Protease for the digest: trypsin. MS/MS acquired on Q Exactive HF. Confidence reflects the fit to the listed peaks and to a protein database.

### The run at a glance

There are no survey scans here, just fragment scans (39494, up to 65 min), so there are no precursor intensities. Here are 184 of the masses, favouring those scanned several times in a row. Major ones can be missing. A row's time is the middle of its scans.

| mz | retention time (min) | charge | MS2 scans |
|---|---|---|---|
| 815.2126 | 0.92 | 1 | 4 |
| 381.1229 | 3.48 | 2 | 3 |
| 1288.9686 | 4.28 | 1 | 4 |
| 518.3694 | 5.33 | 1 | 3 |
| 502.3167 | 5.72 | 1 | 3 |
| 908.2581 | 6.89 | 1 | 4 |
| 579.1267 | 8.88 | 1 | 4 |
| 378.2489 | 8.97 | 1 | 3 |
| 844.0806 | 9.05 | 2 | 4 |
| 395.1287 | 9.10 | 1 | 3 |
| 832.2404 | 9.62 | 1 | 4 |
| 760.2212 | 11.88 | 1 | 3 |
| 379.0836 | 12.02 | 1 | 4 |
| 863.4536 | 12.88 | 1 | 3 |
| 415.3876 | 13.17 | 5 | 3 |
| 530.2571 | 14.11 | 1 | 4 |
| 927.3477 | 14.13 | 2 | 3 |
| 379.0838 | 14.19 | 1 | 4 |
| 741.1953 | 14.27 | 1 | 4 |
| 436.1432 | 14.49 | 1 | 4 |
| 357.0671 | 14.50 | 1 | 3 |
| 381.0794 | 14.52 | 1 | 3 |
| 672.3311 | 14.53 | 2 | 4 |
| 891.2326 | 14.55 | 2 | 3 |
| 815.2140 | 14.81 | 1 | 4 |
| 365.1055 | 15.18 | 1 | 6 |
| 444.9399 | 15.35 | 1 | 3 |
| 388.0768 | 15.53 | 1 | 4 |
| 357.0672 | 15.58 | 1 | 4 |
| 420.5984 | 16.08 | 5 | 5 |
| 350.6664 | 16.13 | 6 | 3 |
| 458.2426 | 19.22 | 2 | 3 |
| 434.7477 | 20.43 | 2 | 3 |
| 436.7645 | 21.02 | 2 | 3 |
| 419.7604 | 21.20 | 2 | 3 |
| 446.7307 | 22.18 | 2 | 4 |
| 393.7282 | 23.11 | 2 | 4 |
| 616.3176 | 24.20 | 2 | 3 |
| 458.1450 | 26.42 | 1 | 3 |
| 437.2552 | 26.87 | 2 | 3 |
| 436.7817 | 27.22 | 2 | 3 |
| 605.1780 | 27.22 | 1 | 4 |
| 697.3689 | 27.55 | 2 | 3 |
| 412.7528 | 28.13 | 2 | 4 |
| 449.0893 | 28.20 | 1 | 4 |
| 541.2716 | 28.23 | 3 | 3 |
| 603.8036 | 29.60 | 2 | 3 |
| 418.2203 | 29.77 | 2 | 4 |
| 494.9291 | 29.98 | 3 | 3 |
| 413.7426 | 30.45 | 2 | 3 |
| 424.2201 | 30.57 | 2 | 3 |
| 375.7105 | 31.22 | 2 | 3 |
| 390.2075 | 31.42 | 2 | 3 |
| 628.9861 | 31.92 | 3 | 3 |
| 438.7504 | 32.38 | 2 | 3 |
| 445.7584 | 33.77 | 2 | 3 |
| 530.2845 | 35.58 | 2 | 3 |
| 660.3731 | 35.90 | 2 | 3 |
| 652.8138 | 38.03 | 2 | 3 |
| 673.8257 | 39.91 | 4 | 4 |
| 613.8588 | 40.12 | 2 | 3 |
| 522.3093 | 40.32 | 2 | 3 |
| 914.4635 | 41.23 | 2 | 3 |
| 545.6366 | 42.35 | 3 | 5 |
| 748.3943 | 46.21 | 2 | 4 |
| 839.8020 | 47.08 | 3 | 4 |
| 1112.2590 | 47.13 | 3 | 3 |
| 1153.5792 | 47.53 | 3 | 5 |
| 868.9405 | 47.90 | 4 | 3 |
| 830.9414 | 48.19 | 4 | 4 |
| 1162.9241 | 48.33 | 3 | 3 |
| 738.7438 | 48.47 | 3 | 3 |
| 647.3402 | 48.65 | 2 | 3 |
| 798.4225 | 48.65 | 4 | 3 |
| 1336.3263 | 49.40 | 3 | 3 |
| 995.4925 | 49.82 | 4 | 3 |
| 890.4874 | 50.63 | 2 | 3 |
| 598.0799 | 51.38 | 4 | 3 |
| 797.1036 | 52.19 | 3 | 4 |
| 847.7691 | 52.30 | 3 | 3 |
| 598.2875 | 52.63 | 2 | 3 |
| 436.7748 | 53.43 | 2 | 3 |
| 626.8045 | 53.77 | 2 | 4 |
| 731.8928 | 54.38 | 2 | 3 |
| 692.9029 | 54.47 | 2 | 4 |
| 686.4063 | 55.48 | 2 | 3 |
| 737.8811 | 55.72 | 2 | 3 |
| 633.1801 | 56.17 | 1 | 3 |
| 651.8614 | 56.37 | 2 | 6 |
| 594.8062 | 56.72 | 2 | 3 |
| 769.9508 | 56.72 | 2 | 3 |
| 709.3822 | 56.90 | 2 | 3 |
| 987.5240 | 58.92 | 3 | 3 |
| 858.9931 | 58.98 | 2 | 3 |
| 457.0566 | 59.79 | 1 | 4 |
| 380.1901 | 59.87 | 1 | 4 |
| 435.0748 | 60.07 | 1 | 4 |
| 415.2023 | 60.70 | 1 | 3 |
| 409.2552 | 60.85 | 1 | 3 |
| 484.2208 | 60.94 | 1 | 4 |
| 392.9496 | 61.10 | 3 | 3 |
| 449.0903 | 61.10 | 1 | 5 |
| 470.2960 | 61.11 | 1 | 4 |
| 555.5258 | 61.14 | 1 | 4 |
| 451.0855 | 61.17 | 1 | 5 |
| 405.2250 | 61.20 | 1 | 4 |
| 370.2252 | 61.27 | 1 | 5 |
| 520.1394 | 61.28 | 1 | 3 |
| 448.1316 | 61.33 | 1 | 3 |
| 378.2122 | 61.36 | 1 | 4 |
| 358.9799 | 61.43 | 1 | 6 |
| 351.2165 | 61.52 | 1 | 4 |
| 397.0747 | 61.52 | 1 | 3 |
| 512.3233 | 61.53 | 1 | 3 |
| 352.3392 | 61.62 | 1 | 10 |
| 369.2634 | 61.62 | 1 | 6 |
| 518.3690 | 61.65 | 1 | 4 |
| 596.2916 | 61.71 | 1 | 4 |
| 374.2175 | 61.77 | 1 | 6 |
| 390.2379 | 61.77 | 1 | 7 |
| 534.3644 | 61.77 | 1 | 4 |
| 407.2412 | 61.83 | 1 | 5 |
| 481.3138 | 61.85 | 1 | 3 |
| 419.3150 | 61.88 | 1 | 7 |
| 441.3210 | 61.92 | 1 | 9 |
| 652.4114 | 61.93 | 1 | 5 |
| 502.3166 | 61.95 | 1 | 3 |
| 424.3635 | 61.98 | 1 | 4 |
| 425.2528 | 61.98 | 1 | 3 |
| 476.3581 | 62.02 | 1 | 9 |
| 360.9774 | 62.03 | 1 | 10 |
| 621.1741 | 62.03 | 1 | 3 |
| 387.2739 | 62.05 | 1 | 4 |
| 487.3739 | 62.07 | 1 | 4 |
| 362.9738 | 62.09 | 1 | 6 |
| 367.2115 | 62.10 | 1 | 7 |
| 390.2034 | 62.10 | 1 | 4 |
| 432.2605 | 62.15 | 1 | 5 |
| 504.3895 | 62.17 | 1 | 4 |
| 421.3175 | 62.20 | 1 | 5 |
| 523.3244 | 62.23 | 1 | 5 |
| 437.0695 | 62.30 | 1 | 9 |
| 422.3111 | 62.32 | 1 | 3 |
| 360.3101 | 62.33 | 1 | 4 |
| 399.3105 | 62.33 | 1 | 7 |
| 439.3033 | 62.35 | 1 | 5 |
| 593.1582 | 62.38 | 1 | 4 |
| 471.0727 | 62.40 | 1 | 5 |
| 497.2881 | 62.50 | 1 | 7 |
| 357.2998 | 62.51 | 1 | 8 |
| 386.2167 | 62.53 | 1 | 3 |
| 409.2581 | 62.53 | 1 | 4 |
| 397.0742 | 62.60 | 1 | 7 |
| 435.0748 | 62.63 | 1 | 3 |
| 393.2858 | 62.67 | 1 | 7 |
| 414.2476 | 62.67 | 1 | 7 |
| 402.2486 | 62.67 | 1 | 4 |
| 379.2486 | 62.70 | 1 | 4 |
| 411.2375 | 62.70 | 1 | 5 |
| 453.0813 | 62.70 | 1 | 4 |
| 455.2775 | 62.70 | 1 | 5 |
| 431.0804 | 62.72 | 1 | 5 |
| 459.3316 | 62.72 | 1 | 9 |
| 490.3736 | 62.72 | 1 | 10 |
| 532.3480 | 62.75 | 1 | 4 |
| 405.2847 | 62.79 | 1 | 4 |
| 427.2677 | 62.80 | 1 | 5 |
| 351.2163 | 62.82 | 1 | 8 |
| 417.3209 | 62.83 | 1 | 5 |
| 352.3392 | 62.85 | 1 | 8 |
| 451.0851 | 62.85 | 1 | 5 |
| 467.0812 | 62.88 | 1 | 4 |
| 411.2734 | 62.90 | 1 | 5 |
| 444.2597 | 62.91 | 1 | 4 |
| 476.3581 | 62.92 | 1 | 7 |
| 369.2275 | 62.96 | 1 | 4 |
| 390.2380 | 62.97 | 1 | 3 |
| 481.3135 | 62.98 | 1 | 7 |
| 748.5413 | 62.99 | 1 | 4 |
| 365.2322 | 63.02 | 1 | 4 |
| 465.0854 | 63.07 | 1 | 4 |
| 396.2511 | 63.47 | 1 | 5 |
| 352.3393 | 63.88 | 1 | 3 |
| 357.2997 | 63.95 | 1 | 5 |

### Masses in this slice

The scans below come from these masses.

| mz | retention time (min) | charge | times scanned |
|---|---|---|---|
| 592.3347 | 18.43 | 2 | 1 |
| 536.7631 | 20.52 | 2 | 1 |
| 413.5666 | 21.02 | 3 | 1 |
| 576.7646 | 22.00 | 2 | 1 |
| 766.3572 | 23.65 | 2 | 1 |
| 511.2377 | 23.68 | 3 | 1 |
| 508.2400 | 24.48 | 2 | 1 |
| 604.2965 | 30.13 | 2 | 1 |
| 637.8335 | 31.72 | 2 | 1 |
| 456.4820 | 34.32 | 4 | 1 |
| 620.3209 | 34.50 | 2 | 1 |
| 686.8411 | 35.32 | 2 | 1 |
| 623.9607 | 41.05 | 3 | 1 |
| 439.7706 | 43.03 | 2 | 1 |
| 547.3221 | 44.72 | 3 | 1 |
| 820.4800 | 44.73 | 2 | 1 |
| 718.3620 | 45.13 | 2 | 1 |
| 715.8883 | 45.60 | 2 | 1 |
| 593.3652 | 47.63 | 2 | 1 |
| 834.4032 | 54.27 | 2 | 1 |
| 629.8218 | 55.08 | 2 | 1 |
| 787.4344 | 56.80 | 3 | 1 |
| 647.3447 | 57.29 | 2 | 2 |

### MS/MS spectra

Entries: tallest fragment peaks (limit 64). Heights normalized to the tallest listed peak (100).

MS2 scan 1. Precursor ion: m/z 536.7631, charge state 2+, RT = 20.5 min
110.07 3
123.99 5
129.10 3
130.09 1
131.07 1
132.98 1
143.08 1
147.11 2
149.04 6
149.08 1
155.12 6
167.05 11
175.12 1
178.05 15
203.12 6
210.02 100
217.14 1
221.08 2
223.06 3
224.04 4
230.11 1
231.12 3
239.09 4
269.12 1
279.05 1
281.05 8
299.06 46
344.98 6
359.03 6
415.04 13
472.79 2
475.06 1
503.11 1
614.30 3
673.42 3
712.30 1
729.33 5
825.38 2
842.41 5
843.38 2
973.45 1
Best hit: VMIDNNRPN
How sure: strong
Other candidates: none
Ion assignments:
230.11 y2
614.30 y5
729.33 y6
842.41 y7
973.45 y8
231.12 b2
712.30 y6-17
825.38 y7-17
203.12 a2

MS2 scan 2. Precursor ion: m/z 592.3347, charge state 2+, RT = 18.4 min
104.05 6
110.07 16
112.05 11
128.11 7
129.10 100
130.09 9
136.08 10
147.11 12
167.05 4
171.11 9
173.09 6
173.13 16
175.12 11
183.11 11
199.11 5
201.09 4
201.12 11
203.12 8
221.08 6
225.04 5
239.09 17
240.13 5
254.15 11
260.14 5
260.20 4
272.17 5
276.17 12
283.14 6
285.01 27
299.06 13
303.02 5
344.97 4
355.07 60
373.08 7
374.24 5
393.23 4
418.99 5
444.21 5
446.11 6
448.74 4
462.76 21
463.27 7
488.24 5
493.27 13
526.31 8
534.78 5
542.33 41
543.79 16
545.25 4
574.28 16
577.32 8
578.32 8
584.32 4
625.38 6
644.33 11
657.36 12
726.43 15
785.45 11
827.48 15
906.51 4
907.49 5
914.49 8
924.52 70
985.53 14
Best hit: MKPTTVTHLR
How sure: very strong
Other candidates: none
Ion assignments:
175.12 y1
526.31 y4
625.38 y5
726.43 y6
827.48 y7
924.52 y8
462.76 y8^2+
260.14 b2
448.74 b8^2+
906.51 y8-18
907.49 y8-17
104.05 Imm-M
110.07 Imm-H
Probable second peptide in the scan: VTAEKDPANLK, charge 2, m/z 593.33; its peaks: y1 147.11, b2 201.12, y2 260.20, y3 374.24, y5 542.33, b6 644.33, y6 657.36, y7 785.45, y8 914.49, y9 985.53

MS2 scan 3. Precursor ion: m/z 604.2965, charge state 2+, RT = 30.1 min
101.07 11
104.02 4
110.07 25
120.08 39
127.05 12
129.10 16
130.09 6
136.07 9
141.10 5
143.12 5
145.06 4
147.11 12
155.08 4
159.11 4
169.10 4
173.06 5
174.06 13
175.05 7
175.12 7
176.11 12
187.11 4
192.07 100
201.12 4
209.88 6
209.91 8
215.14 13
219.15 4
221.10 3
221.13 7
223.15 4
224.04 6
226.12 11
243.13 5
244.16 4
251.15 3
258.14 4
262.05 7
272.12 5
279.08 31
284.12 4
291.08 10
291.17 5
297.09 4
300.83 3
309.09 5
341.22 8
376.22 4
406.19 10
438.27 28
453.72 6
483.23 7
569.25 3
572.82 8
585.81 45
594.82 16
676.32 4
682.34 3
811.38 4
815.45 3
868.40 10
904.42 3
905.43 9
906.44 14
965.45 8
Best hit: IEPGELYN[Deamidated]GSK
How sure: strong
Other candidates: none
Ion assignments:
147.11 y1
291.17 y3
406.19 y4
569.25 y5
682.34 y6
811.38 y7
868.40 y8
965.45 y9
483.23 y9^2+
243.13 b2
129.10 y1-18
130.09 y1-17
215.14 a2
136.07 Imm-Y

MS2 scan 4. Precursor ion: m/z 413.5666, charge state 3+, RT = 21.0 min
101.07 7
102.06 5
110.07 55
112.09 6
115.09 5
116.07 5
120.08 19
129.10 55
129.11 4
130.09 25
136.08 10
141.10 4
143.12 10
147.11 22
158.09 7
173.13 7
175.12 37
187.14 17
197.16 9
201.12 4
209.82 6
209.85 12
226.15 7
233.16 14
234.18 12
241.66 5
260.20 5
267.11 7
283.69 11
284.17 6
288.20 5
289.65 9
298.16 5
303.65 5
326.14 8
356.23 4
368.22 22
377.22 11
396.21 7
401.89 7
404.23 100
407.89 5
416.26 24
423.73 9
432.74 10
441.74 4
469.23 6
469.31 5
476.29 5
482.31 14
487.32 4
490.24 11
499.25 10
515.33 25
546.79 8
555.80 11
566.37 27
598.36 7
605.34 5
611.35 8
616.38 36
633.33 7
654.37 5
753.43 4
Best hit: KIDEHTVQLR
How sure: very strong
Other candidates: none
Ion assignments:
175.12 y1
288.20 y2
416.26 y3
515.33 y4
616.38 y5
753.43 y6
377.22 y6^2+
441.74 y7^2+
499.25 y8^2+
555.80 y9^2+
158.09 y1-17
598.36 y5-18
368.22 y6-18^2+
432.74 y7-18^2+
490.24 y8-18^2+
546.79 y9-18^2+
469.23 b4-17
303.65 b5-17^2+
407.89 precursor-17^3+
101.07 Imm-Q
102.06 Imm-E
110.07 Imm-H
112.09 Imm-R-17
129.11 Imm-R

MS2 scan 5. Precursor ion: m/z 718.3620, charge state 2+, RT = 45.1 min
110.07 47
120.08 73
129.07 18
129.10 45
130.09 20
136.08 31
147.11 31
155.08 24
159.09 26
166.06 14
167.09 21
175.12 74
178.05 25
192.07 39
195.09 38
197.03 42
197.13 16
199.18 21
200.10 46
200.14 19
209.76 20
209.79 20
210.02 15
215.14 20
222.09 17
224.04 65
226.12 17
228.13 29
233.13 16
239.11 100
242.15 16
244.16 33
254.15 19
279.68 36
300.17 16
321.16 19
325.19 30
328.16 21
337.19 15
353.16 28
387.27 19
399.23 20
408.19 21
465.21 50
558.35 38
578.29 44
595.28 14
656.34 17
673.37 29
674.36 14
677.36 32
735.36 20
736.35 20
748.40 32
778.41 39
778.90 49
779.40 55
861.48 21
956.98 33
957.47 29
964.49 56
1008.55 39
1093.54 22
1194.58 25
Best hit: AGITEWTVLGSC[+71.0371]K
How sure: strong
Other candidates: none
Ion assignments:
147.11 y1
321.16 y2
408.19 y3
465.21 y4
578.29 y5
677.36 y6
778.41 y7
964.49 y8
1093.54 y9
1194.58 y10
129.07 b2
242.15 b3
129.10 y1-18
130.09 y1-17
325.19 b4-18
159.09 Imm-W

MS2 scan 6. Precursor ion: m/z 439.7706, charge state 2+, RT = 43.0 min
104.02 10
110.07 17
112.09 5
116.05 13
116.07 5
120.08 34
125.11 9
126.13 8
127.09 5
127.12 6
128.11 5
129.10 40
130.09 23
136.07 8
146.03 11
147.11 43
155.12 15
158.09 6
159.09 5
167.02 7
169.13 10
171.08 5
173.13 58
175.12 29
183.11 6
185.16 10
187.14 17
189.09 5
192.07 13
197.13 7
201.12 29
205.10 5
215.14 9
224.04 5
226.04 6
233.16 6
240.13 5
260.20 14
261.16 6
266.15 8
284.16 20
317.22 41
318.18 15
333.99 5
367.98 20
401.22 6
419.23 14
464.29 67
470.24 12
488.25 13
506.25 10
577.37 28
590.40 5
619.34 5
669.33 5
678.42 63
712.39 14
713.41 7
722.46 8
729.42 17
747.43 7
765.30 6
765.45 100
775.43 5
Best hit: LSTLFGIK
How sure: very strong
Other candidates: none
Ion assignments:
147.11 y1
260.20 y2
317.22 y3
464.29 y4
577.37 y5
678.42 y6
765.45 y7
201.12 b2
619.34 b6
129.10 y1-18
130.09 y1-17
747.43 y7-18
183.11 b2-18
284.16 b3-18
173.13 a2
171.08 int(ST-18)
187.14 int(TL-28)
189.09 int(ST)
197.13 int(TL-18)
205.10 int(FG)
215.14 int(TL)
233.16 int(LF-28)
261.16 int(LF)
318.18 int(LFG)
419.23 int(TLFG)
120.08 Imm-F

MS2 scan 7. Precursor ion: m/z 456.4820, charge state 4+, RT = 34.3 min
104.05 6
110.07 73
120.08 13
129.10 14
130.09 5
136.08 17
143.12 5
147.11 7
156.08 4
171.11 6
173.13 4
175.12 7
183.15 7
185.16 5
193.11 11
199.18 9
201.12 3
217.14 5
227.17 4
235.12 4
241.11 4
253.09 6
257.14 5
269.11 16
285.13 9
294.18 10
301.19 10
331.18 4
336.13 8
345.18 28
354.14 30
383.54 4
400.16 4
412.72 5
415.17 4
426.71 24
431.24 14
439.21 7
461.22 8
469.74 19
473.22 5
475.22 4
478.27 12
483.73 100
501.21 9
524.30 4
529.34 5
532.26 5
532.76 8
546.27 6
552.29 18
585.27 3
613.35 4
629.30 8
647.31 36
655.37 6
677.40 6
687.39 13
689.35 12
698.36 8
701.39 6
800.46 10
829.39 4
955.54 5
Best hit: HMIGLHYNPITDHFK
How sure: very strong
Other candidates: none
Ion assignments:
147.11 y1
294.18 y2
431.24 y3
546.27 y4
647.31 y5
269.11 b2
439.21 b4
552.29 b5
689.35 b6
345.18 b6^2+
426.71 b7^2+
483.73 b8^2+
532.26 b9^2+
129.10 y1-18
130.09 y1-17
629.30 y5-18
475.22 b8-17^2+
241.11 a2
524.30 a5
143.12 int(IG-28)
171.11 int(IG)
253.09 int(DH)
257.14 int(HF-28)
285.13 int(HF)
336.13 int(TDH-18)
354.14 int(TDH)
400.16 int(DHF)
415.17 int(HYN)
501.21 int(TDHF)
104.05 Imm-M
110.07 Imm-H
120.08 Imm-F
136.08 Imm-Y

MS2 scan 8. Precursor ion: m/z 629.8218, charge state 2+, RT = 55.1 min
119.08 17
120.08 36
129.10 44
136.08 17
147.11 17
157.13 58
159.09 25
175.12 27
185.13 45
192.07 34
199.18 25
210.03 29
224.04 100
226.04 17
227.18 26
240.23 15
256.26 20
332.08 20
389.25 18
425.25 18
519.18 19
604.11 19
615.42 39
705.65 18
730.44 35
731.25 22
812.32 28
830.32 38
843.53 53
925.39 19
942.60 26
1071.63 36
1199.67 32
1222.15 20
Best hit: not identified
A peptide near this m/z would explain some peaks: LANTTSVQEVLDLLGGKK, charge 3, m/z 629.36; its peaks: y1 147.11, b2 185.13, y4 389.25, y6 615.42, y7 730.44, y8 843.53, y9 942.60

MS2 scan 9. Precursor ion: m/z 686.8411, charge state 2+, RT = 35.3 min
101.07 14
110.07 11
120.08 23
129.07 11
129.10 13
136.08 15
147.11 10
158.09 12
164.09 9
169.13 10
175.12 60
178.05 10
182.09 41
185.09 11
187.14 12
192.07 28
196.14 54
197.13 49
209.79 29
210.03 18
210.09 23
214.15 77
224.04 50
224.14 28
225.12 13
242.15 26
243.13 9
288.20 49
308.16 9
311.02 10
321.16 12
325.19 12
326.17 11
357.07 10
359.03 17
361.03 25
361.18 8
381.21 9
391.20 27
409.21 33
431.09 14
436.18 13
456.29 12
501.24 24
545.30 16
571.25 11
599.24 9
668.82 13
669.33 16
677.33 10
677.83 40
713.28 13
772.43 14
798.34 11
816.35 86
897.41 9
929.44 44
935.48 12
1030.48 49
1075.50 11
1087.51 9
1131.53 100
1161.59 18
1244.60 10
Best hit: QLTTLEGEYYR
How sure: very strong
Other candidates: none
Ion assignments:
175.12 y1
501.24 y3
816.35 y6
929.44 y7
1030.48 y8
1131.53 y9
1244.60 y10
242.15 b2
158.09 y1-17
321.16 y2-17
798.34 y6-18
224.14 b2-18
225.12 b2-17
325.19 b3-18
326.17 b3-17
101.07 a1
214.15 a2
677.83 precursor-18^2+
243.13 int(LE)
136.08 Imm-Y

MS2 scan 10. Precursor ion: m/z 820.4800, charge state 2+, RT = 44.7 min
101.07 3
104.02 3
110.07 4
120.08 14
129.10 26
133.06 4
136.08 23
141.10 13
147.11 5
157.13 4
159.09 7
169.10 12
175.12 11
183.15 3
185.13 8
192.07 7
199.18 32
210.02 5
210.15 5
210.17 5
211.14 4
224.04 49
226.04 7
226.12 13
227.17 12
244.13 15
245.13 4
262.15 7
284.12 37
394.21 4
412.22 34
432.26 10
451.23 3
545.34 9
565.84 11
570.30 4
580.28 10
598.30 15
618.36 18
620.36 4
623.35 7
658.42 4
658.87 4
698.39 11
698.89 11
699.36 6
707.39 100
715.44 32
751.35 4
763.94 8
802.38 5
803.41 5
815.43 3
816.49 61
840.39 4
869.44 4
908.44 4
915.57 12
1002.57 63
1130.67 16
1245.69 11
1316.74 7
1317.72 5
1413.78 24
Best hit: LLPADKWTGIIAVSR
How sure: very strong
Other candidates: none
Ion assignments:
175.12 y1
262.15 y2
432.26 y4
545.34 y5
658.42 y6
715.44 y7
816.49 y8
1002.57 y9
1130.67 y10
565.84 y10^2+
1245.69 y11
623.35 y11^2+
1316.74 y12
658.87 y12^2+
1413.78 y13
707.39 y13^2+
763.94 y14^2+
227.17 b2
245.13 y2-17
698.39 y13-18^2+
199.18 a2
141.10 int(PA-28)
157.13 int(IA-28)
169.10 int(PA)
183.15 int(LP-28)
185.13 int(IA)
211.14 int(LP)
244.13 int(DK)
284.12 int(PAD)
412.22 int(PADK)
598.30 int(PADKW)
159.09 Imm-W
698.89 y13-18^2+ 13C

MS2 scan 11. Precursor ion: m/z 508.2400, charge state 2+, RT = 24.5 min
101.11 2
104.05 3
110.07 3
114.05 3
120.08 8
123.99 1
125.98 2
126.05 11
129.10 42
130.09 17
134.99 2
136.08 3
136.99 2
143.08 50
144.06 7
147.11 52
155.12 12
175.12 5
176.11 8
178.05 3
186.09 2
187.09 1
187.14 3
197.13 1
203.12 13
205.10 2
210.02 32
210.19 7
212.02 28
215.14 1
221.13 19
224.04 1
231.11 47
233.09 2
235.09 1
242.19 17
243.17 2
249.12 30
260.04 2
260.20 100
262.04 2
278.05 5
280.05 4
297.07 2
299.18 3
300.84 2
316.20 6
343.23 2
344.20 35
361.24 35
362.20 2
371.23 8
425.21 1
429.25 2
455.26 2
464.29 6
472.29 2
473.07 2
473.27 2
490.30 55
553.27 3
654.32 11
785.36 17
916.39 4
Best hit: VMMTYQSR
How sure: moderate
Other candidates: none
Ion assignments:
175.12 y1
553.27 y4
654.32 y5
785.36 y6
916.39 y7
231.11 b2
203.12 a2
104.05 Imm-M
136.08 Imm-Y

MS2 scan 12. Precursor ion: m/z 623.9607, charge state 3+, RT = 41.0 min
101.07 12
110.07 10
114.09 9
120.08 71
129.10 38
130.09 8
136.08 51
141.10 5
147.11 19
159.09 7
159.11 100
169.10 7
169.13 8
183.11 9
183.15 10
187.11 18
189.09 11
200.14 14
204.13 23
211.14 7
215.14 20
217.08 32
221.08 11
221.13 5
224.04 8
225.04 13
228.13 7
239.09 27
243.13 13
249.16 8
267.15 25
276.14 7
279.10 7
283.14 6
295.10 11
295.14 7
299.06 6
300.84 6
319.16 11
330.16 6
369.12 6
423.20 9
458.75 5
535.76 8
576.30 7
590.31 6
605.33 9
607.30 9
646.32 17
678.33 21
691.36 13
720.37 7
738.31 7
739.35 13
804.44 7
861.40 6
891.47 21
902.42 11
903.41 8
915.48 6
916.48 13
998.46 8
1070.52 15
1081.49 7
Best hit: FFQVYDPAYYDDAKK
How sure: very strong
Other candidates: none
Ion assignments:
147.11 y1
576.30 y5
739.35 y6
902.42 y7
1070.52 y9
535.76 y9^2+
295.14 b2
423.20 b3
129.10 y1-18
130.09 y1-17
267.15 a2
101.07 Imm-Q
120.08 Imm-F
136.08 Imm-Y

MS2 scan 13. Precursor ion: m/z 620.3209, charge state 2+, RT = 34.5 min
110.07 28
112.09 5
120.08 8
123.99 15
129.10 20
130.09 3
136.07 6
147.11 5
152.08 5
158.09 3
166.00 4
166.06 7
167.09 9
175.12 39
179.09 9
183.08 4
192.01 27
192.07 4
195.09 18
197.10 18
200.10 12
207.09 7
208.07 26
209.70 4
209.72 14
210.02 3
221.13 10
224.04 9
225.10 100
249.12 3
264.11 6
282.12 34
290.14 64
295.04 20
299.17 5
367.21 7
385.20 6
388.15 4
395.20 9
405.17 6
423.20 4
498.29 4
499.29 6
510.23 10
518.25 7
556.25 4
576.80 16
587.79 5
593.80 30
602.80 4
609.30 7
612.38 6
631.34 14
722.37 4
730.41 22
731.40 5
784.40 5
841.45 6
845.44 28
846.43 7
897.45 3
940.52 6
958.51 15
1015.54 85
Best hit: SHGIDVILDDR
How sure: very strong
Other candidates: none
Ion assignments:
175.12 y1
290.14 y2
405.17 y3
518.25 y4
631.34 y5
730.41 y6
845.44 y7
958.51 y8
1015.54 y9
576.80 y10^2+
225.10 b2
282.12 b3
395.20 b4
510.23 b5
609.30 b6
722.37 b7
158.09 y1-17
388.15 y3-17
207.09 b2-18
264.11 b3-18
197.10 a2
367.21 a4
167.09 int(HG-28)
195.09 int(HG)
385.20 int(GIDV)
423.20 int(HGID)
110.07 Imm-H
112.09 Imm-R-17

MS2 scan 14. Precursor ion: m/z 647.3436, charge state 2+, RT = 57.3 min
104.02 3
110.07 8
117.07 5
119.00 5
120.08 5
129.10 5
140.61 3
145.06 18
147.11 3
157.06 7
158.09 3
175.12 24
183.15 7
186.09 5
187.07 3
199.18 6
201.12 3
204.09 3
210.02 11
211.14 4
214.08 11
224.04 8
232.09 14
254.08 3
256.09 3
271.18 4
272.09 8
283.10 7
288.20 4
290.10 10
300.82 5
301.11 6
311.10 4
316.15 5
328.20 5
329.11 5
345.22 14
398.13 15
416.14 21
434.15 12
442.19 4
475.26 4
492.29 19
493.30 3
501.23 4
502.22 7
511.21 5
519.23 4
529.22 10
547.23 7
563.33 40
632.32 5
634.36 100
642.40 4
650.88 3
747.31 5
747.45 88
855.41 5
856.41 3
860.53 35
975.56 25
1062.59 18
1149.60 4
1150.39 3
Best hit: SGSSDLLAAFGIR
How sure: very strong
Other candidates: none
Ion assignments:
175.12 y1
288.20 y2
345.22 y3
492.29 y4
563.33 y5
634.36 y6
747.45 y7
860.53 y8
975.56 y9
1062.59 y10
145.06 b2
232.09 b3
434.15 b5
547.23 b6
158.09 y1-17
271.18 y2-17
328.20 y3-17
475.26 y4-17
214.08 b3-18
301.11 b4-18
416.14 b5-18
529.22 b6-18
117.07 a2
204.09 a3
272.09 int(SSD-18)
290.10 int(SSD)
316.15 int(SDL)
120.08 Imm-F

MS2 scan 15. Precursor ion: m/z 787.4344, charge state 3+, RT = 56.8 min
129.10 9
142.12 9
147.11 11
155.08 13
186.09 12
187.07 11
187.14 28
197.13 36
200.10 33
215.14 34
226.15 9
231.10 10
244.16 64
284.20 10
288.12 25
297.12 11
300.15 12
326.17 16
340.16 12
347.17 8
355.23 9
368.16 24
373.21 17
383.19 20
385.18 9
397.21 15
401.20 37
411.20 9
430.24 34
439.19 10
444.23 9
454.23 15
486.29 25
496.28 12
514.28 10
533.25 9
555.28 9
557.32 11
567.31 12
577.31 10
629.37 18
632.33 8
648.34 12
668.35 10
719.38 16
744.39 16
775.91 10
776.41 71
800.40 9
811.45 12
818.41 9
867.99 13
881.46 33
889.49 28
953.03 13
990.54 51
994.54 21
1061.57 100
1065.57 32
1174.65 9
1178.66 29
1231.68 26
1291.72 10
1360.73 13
Best hit: AGAANAGLLAMQILALHDAALAQR
How sure: very strong
Other candidates: none
Ion assignments:
629.37 y6
744.39 y7
881.46 y8
994.54 y9
1065.57 y10
1178.66 y11
775.91 y14^2+
811.45 y15^2+
867.99 y16^2+
953.03 y18^2+
200.10 b3
385.18 b5
368.16 b5-17
439.19 b6-17
284.20 int(GLL)
355.23 int(QIL)
Probable second peptide in the scan: LTEGIATLGAAFWPK, charge 2, m/z 787.93; its peaks: y1 147.11, b2 215.14, y2 244.16, b4 401.20, y3 430.24, b5 514.28, y4 577.31, y5 648.34, y6 719.38, y7 776.41, y8 889.49, y9 990.54, y10 1061.57, y11 1174.65, y12 1231.68, y13 1360.73

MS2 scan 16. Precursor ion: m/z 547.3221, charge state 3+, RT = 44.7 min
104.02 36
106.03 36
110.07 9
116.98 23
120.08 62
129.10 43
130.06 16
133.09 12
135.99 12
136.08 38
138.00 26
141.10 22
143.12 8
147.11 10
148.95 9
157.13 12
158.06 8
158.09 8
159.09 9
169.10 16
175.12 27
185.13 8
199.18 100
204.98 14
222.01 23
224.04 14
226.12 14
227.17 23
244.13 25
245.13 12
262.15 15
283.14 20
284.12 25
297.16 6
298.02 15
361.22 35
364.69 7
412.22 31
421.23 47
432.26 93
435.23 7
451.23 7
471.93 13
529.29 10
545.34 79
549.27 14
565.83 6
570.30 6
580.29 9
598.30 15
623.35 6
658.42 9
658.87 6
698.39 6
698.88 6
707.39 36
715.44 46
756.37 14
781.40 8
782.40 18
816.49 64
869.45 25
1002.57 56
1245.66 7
The same neutral mass as scan 10, at another charge and at about the same time. Shared peaks include scan 10's y6, y7, y8, y9, y10^2+, y11^2+, y12^2+ and y13^2+.
Best hit: LLPADKWTGIIAVSR
How sure: very strong
Other candidates: none
Ion assignments:
175.12 y1
262.15 y2
361.22 y3
432.26 y4
545.34 y5
658.42 y6
715.44 y7
816.49 y8
1002.57 y9
565.83 y10^2+
623.35 y11^2+
658.87 y12^2+
707.39 y13^2+
471.93 y13^3+
227.17 b2
158.09 y1-17
245.13 y2-17
698.39 y13-18^2+
698.88 y13-17^2+
199.18 a2
141.10 int(PA-28)
157.13 int(IA-28)
169.10 int(PA)
185.13 int(IA)
244.13 int(DK)
412.22 int(PADK)
598.30 int(PADKW)
159.09 Imm-W

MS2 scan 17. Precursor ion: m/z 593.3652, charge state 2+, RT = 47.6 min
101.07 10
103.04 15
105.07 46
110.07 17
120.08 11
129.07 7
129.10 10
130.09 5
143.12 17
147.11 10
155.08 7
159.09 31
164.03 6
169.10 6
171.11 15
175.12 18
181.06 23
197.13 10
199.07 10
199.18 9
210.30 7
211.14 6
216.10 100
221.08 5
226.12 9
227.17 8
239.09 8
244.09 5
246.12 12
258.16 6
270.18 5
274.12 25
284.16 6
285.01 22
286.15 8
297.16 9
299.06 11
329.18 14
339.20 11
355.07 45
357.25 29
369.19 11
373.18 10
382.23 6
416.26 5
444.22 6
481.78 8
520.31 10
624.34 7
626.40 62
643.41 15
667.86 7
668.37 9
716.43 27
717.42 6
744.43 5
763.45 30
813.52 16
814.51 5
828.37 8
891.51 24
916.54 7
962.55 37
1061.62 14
Best hit: GLVSIPVYPLK
How sure: strong
Other candidates: none
Ion assignments:
147.11 y1
357.25 y3
520.31 y4
716.43 y6
916.54 y8
171.11 b2
270.18 b3
129.10 y1-18
130.09 y1-17
339.20 b4-18
143.12 a2
Probable second peptide in the scan: SQILSWVAQHPLLQR, charge 3, m/z 592.67; its peaks: y1 175.12, b2 216.10, b3 329.18, y3 416.26, y5 626.40, y6 763.45, y7 891.51, y8 962.55, y9 1061.62

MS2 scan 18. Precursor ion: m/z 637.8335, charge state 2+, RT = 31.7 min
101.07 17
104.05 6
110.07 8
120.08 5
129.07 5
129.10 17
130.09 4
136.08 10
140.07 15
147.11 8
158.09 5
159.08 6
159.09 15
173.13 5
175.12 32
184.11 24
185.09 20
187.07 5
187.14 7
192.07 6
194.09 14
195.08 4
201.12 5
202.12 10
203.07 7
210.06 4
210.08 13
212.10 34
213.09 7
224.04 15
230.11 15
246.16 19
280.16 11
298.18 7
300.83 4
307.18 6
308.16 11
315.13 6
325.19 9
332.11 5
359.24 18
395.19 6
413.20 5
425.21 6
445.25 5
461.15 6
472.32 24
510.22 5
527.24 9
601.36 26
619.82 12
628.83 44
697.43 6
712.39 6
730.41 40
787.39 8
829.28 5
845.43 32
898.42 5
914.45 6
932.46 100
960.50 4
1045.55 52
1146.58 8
Best hit: QTISDEEIIAR
How sure: very strong
Other candidates: none
Ion assignments:
175.12 y1
246.16 y2
359.24 y3
472.32 y4
601.36 y5
730.41 y6
845.43 y7
932.46 y8
1045.55 y9
230.11 b2
158.09 y1-17
712.39 y6-18
914.45 y8-18
212.10 b2-18
213.09 b2-17
325.19 b3-18
413.20 b4-17
527.24 b5-18
898.42 b8-18
101.07 a1
202.12 a2
628.83 precursor-18^2+
173.13 int(IS-28)
201.12 int(IS)
203.07 int(SD)
332.11 int(SDE)
461.15 int(SDEE)

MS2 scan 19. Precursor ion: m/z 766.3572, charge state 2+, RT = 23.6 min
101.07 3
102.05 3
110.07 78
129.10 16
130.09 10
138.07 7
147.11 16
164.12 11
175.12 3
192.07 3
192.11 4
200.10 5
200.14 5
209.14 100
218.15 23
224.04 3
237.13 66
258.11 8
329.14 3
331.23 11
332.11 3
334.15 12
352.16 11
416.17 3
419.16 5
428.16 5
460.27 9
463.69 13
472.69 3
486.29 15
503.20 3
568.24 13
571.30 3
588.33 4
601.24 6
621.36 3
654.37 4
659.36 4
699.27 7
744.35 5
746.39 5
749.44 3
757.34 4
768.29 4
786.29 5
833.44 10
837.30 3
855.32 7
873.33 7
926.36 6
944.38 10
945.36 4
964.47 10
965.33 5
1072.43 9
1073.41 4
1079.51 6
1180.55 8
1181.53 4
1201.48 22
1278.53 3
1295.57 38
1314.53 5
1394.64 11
Best hit: HVDTDMSSAQEIAK
How sure: very strong
Other candidates: none
Ion assignments:
147.11 y1
218.15 y2
331.23 y3
460.27 y4
588.33 y5
746.39 y7
833.44 y8
964.47 y9
1079.51 y10
1180.55 y11
1295.57 y12
1394.64 y13
237.13 b2
352.16 b3
568.24 b5
699.27 b6
873.33 b8
944.38 b9
472.69 b9^2+
1072.43 b10
1201.48 b11
601.24 b11^2+
129.10 y1-18
130.09 y1-17
200.14 y2-18
571.30 y5-17
1278.53 y12-17
334.15 b3-18
768.29 b7-18
855.32 b8-18
428.16 b8-18^2+
926.36 b9-18
463.69 b9-18^2+
209.14 a2
200.10 int(AQ)
258.11 int(QE)
332.11 int(DTD)
101.07 Imm-Q
102.05 Imm-E
110.07 Imm-H

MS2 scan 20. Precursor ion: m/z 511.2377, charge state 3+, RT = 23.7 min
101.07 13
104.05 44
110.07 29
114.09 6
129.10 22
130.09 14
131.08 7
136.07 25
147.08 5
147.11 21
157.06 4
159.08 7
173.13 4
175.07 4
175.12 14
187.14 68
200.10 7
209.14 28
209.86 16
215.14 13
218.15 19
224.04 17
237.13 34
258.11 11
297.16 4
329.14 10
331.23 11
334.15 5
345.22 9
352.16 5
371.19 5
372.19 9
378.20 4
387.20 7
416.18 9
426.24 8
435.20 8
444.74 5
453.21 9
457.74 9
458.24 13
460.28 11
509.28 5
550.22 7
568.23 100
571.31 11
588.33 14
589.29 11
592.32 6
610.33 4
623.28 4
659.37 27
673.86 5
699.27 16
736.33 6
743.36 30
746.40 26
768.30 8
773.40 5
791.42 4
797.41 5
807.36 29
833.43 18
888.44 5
The same neutral mass as scan 19, at another charge and at about the same time. The peaks in common include scan 19's b6, y1, y2, y3, y4, y5, y7 and y8.
Best hit: HVDTDMSSAQEIAK
How sure: very strong
Other candidates: none
Ion assignments:
147.11 y1
218.15 y2
331.23 y3
460.28 y4
588.33 y5
659.37 y6
746.40 y7
833.43 y8
237.13 b2
352.16 b3
453.21 b4
568.23 b5
699.27 b6
129.10 y1-18
130.09 y1-17
571.31 y5-17
334.15 b3-18
435.20 b4-18
550.22 b5-18
768.30 b7-18
209.14 a2
131.08 int(SA-28)
147.08 int(SS-28)
157.06 int(SS-18)
159.08 int(SA)
175.07 int(SS)
200.10 int(AQ)
258.11 int(QE)
329.14 int(AQE)
371.19 int(QEI)
416.18 int(SAQE)
101.07 Imm-Q
104.05 Imm-M
110.07 Imm-H

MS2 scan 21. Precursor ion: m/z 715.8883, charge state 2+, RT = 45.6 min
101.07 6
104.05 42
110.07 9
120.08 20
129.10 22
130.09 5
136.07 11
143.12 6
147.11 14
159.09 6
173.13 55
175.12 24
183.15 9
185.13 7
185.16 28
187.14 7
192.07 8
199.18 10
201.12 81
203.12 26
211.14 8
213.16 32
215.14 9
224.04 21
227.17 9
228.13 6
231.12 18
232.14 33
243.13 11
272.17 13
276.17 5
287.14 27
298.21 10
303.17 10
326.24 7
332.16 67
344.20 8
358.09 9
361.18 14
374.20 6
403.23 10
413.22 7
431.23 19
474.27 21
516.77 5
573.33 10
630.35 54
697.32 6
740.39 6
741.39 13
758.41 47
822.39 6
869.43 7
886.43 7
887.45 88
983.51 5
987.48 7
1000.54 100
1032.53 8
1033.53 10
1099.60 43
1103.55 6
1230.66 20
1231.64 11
Best hit: SLMVLEQGVIEGR
How sure: very strong
Other candidates: none
Ion assignments:
175.12 y1
232.14 y2
361.18 y3
474.27 y4
573.33 y5
630.35 y6
758.41 y7
887.45 y8
1000.54 y9
1099.60 y10
1230.66 y11
201.12 b2
332.16 b3
431.23 b4
741.39 y7-17
983.51 y9-17
413.22 b4-18
173.13 a2
403.23 a4
185.16 int(VL-28)
203.12 int(MV-28)
213.16 int(VL)
215.14 int(LE-28)
231.12 int(MV)
243.13 int(LE)
344.20 int(LMV)
101.07 Imm-Q
104.05 Imm-M

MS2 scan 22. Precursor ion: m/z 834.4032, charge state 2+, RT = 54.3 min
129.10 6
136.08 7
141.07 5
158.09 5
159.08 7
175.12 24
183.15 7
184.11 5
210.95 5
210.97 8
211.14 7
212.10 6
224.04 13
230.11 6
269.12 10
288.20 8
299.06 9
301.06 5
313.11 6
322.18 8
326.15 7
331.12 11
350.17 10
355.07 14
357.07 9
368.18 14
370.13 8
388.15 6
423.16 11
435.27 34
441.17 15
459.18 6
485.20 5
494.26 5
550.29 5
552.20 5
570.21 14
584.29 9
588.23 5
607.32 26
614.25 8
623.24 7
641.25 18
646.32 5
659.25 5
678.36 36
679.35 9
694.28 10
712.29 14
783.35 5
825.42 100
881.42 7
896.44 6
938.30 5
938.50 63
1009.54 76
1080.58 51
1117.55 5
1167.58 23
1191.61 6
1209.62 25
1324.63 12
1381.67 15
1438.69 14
Best hit: AGTGGDEAAIFAGDLFR
How sure: very strong
Other candidates: none
Ion assignments:
175.12 y1
322.18 y2
435.27 y3
550.29 y4
607.32 y5
678.36 y6
825.42 y7
938.50 y8
1009.54 y9
1080.58 y10
1209.62 y11
1324.63 y12
1381.67 y13
1438.69 y14
230.11 b3
459.18 b6
588.23 b7
659.25 b8
158.09 y1-17
1191.61 y11-18
212.10 b3-18
269.12 b4-18
326.15 b5-18
441.17 b6-18
570.21 b7-18
641.25 b8-18
712.29 b9-18
141.07 int(GT-18)
159.08 int(GT)
331.12 int(TGGD)

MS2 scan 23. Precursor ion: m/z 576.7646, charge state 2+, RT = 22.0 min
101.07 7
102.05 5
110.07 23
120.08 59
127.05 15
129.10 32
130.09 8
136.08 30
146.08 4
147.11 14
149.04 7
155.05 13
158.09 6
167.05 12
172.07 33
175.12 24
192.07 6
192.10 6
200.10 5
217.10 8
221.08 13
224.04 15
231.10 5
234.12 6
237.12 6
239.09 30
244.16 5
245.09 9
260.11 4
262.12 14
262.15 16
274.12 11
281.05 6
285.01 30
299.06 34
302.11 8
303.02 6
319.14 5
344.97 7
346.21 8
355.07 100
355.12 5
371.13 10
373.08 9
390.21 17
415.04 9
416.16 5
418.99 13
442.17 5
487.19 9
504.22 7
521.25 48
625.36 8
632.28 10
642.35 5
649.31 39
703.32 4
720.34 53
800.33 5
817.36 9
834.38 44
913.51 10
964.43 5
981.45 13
Best hit: GNFNAQMQSR
How sure: very strong
Other candidates: none
Ion assignments:
175.12 y1
262.15 y2
390.21 y3
521.25 y4
649.31 y5
720.34 y6
834.38 y7
981.45 y8
172.07 b2
319.14 b3
504.22 b5
632.28 b6
158.09 y1-17
703.32 y6-17
817.36 y7-17
964.43 y8-17
155.05 b2-17
302.11 b3-17
416.16 b4-17
487.19 b5-17
200.10 int(AQ)
234.12 int(NF-28)
260.11 int(QM)
262.12 int(NF)
101.07 Imm-Q
120.08 Imm-F

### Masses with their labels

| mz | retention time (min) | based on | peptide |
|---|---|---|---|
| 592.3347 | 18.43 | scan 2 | MKPTTVTHLR |
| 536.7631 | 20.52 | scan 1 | VMIDNNRPN |
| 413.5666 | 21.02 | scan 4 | KIDEHTVQLR |
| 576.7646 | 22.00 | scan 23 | GNFNAQMQSR |
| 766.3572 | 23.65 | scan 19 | HVDTDMSSAQEIAK |
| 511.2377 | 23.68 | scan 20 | HVDTDMSSAQEIAK |
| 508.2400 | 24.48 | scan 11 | VMMTYQSR (uncertain) |
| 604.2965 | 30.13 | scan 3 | IEPGELYN[Deamidated]GSK |
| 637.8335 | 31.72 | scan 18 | QTISDEEIIAR |
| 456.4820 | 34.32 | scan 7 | HMIGLHYNPITDHFK |
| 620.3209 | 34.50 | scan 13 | SHGIDVILDDR |
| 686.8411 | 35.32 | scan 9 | QLTTLEGEYYR |
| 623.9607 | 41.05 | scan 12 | FFQVYDPAYYDDAKK |
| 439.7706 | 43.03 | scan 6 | LSTLFGIK |
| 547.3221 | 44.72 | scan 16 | LLPADKWTGIIAVSR |
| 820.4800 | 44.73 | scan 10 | LLPADKWTGIIAVSR |
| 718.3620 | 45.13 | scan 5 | AGITEWTVLGSC[+71.0371]K |
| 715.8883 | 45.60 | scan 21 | SLMVLEQGVIEGR |
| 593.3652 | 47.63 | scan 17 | GLVSIPVYPLK |
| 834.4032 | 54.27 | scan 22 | AGTGGDEAAIFAGDLFR |
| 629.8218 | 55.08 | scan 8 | unknown |
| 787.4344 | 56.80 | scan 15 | AGAANAGLLAMQILALHDAALAQR |
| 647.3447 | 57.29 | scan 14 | SGSSDLLAAFGIR |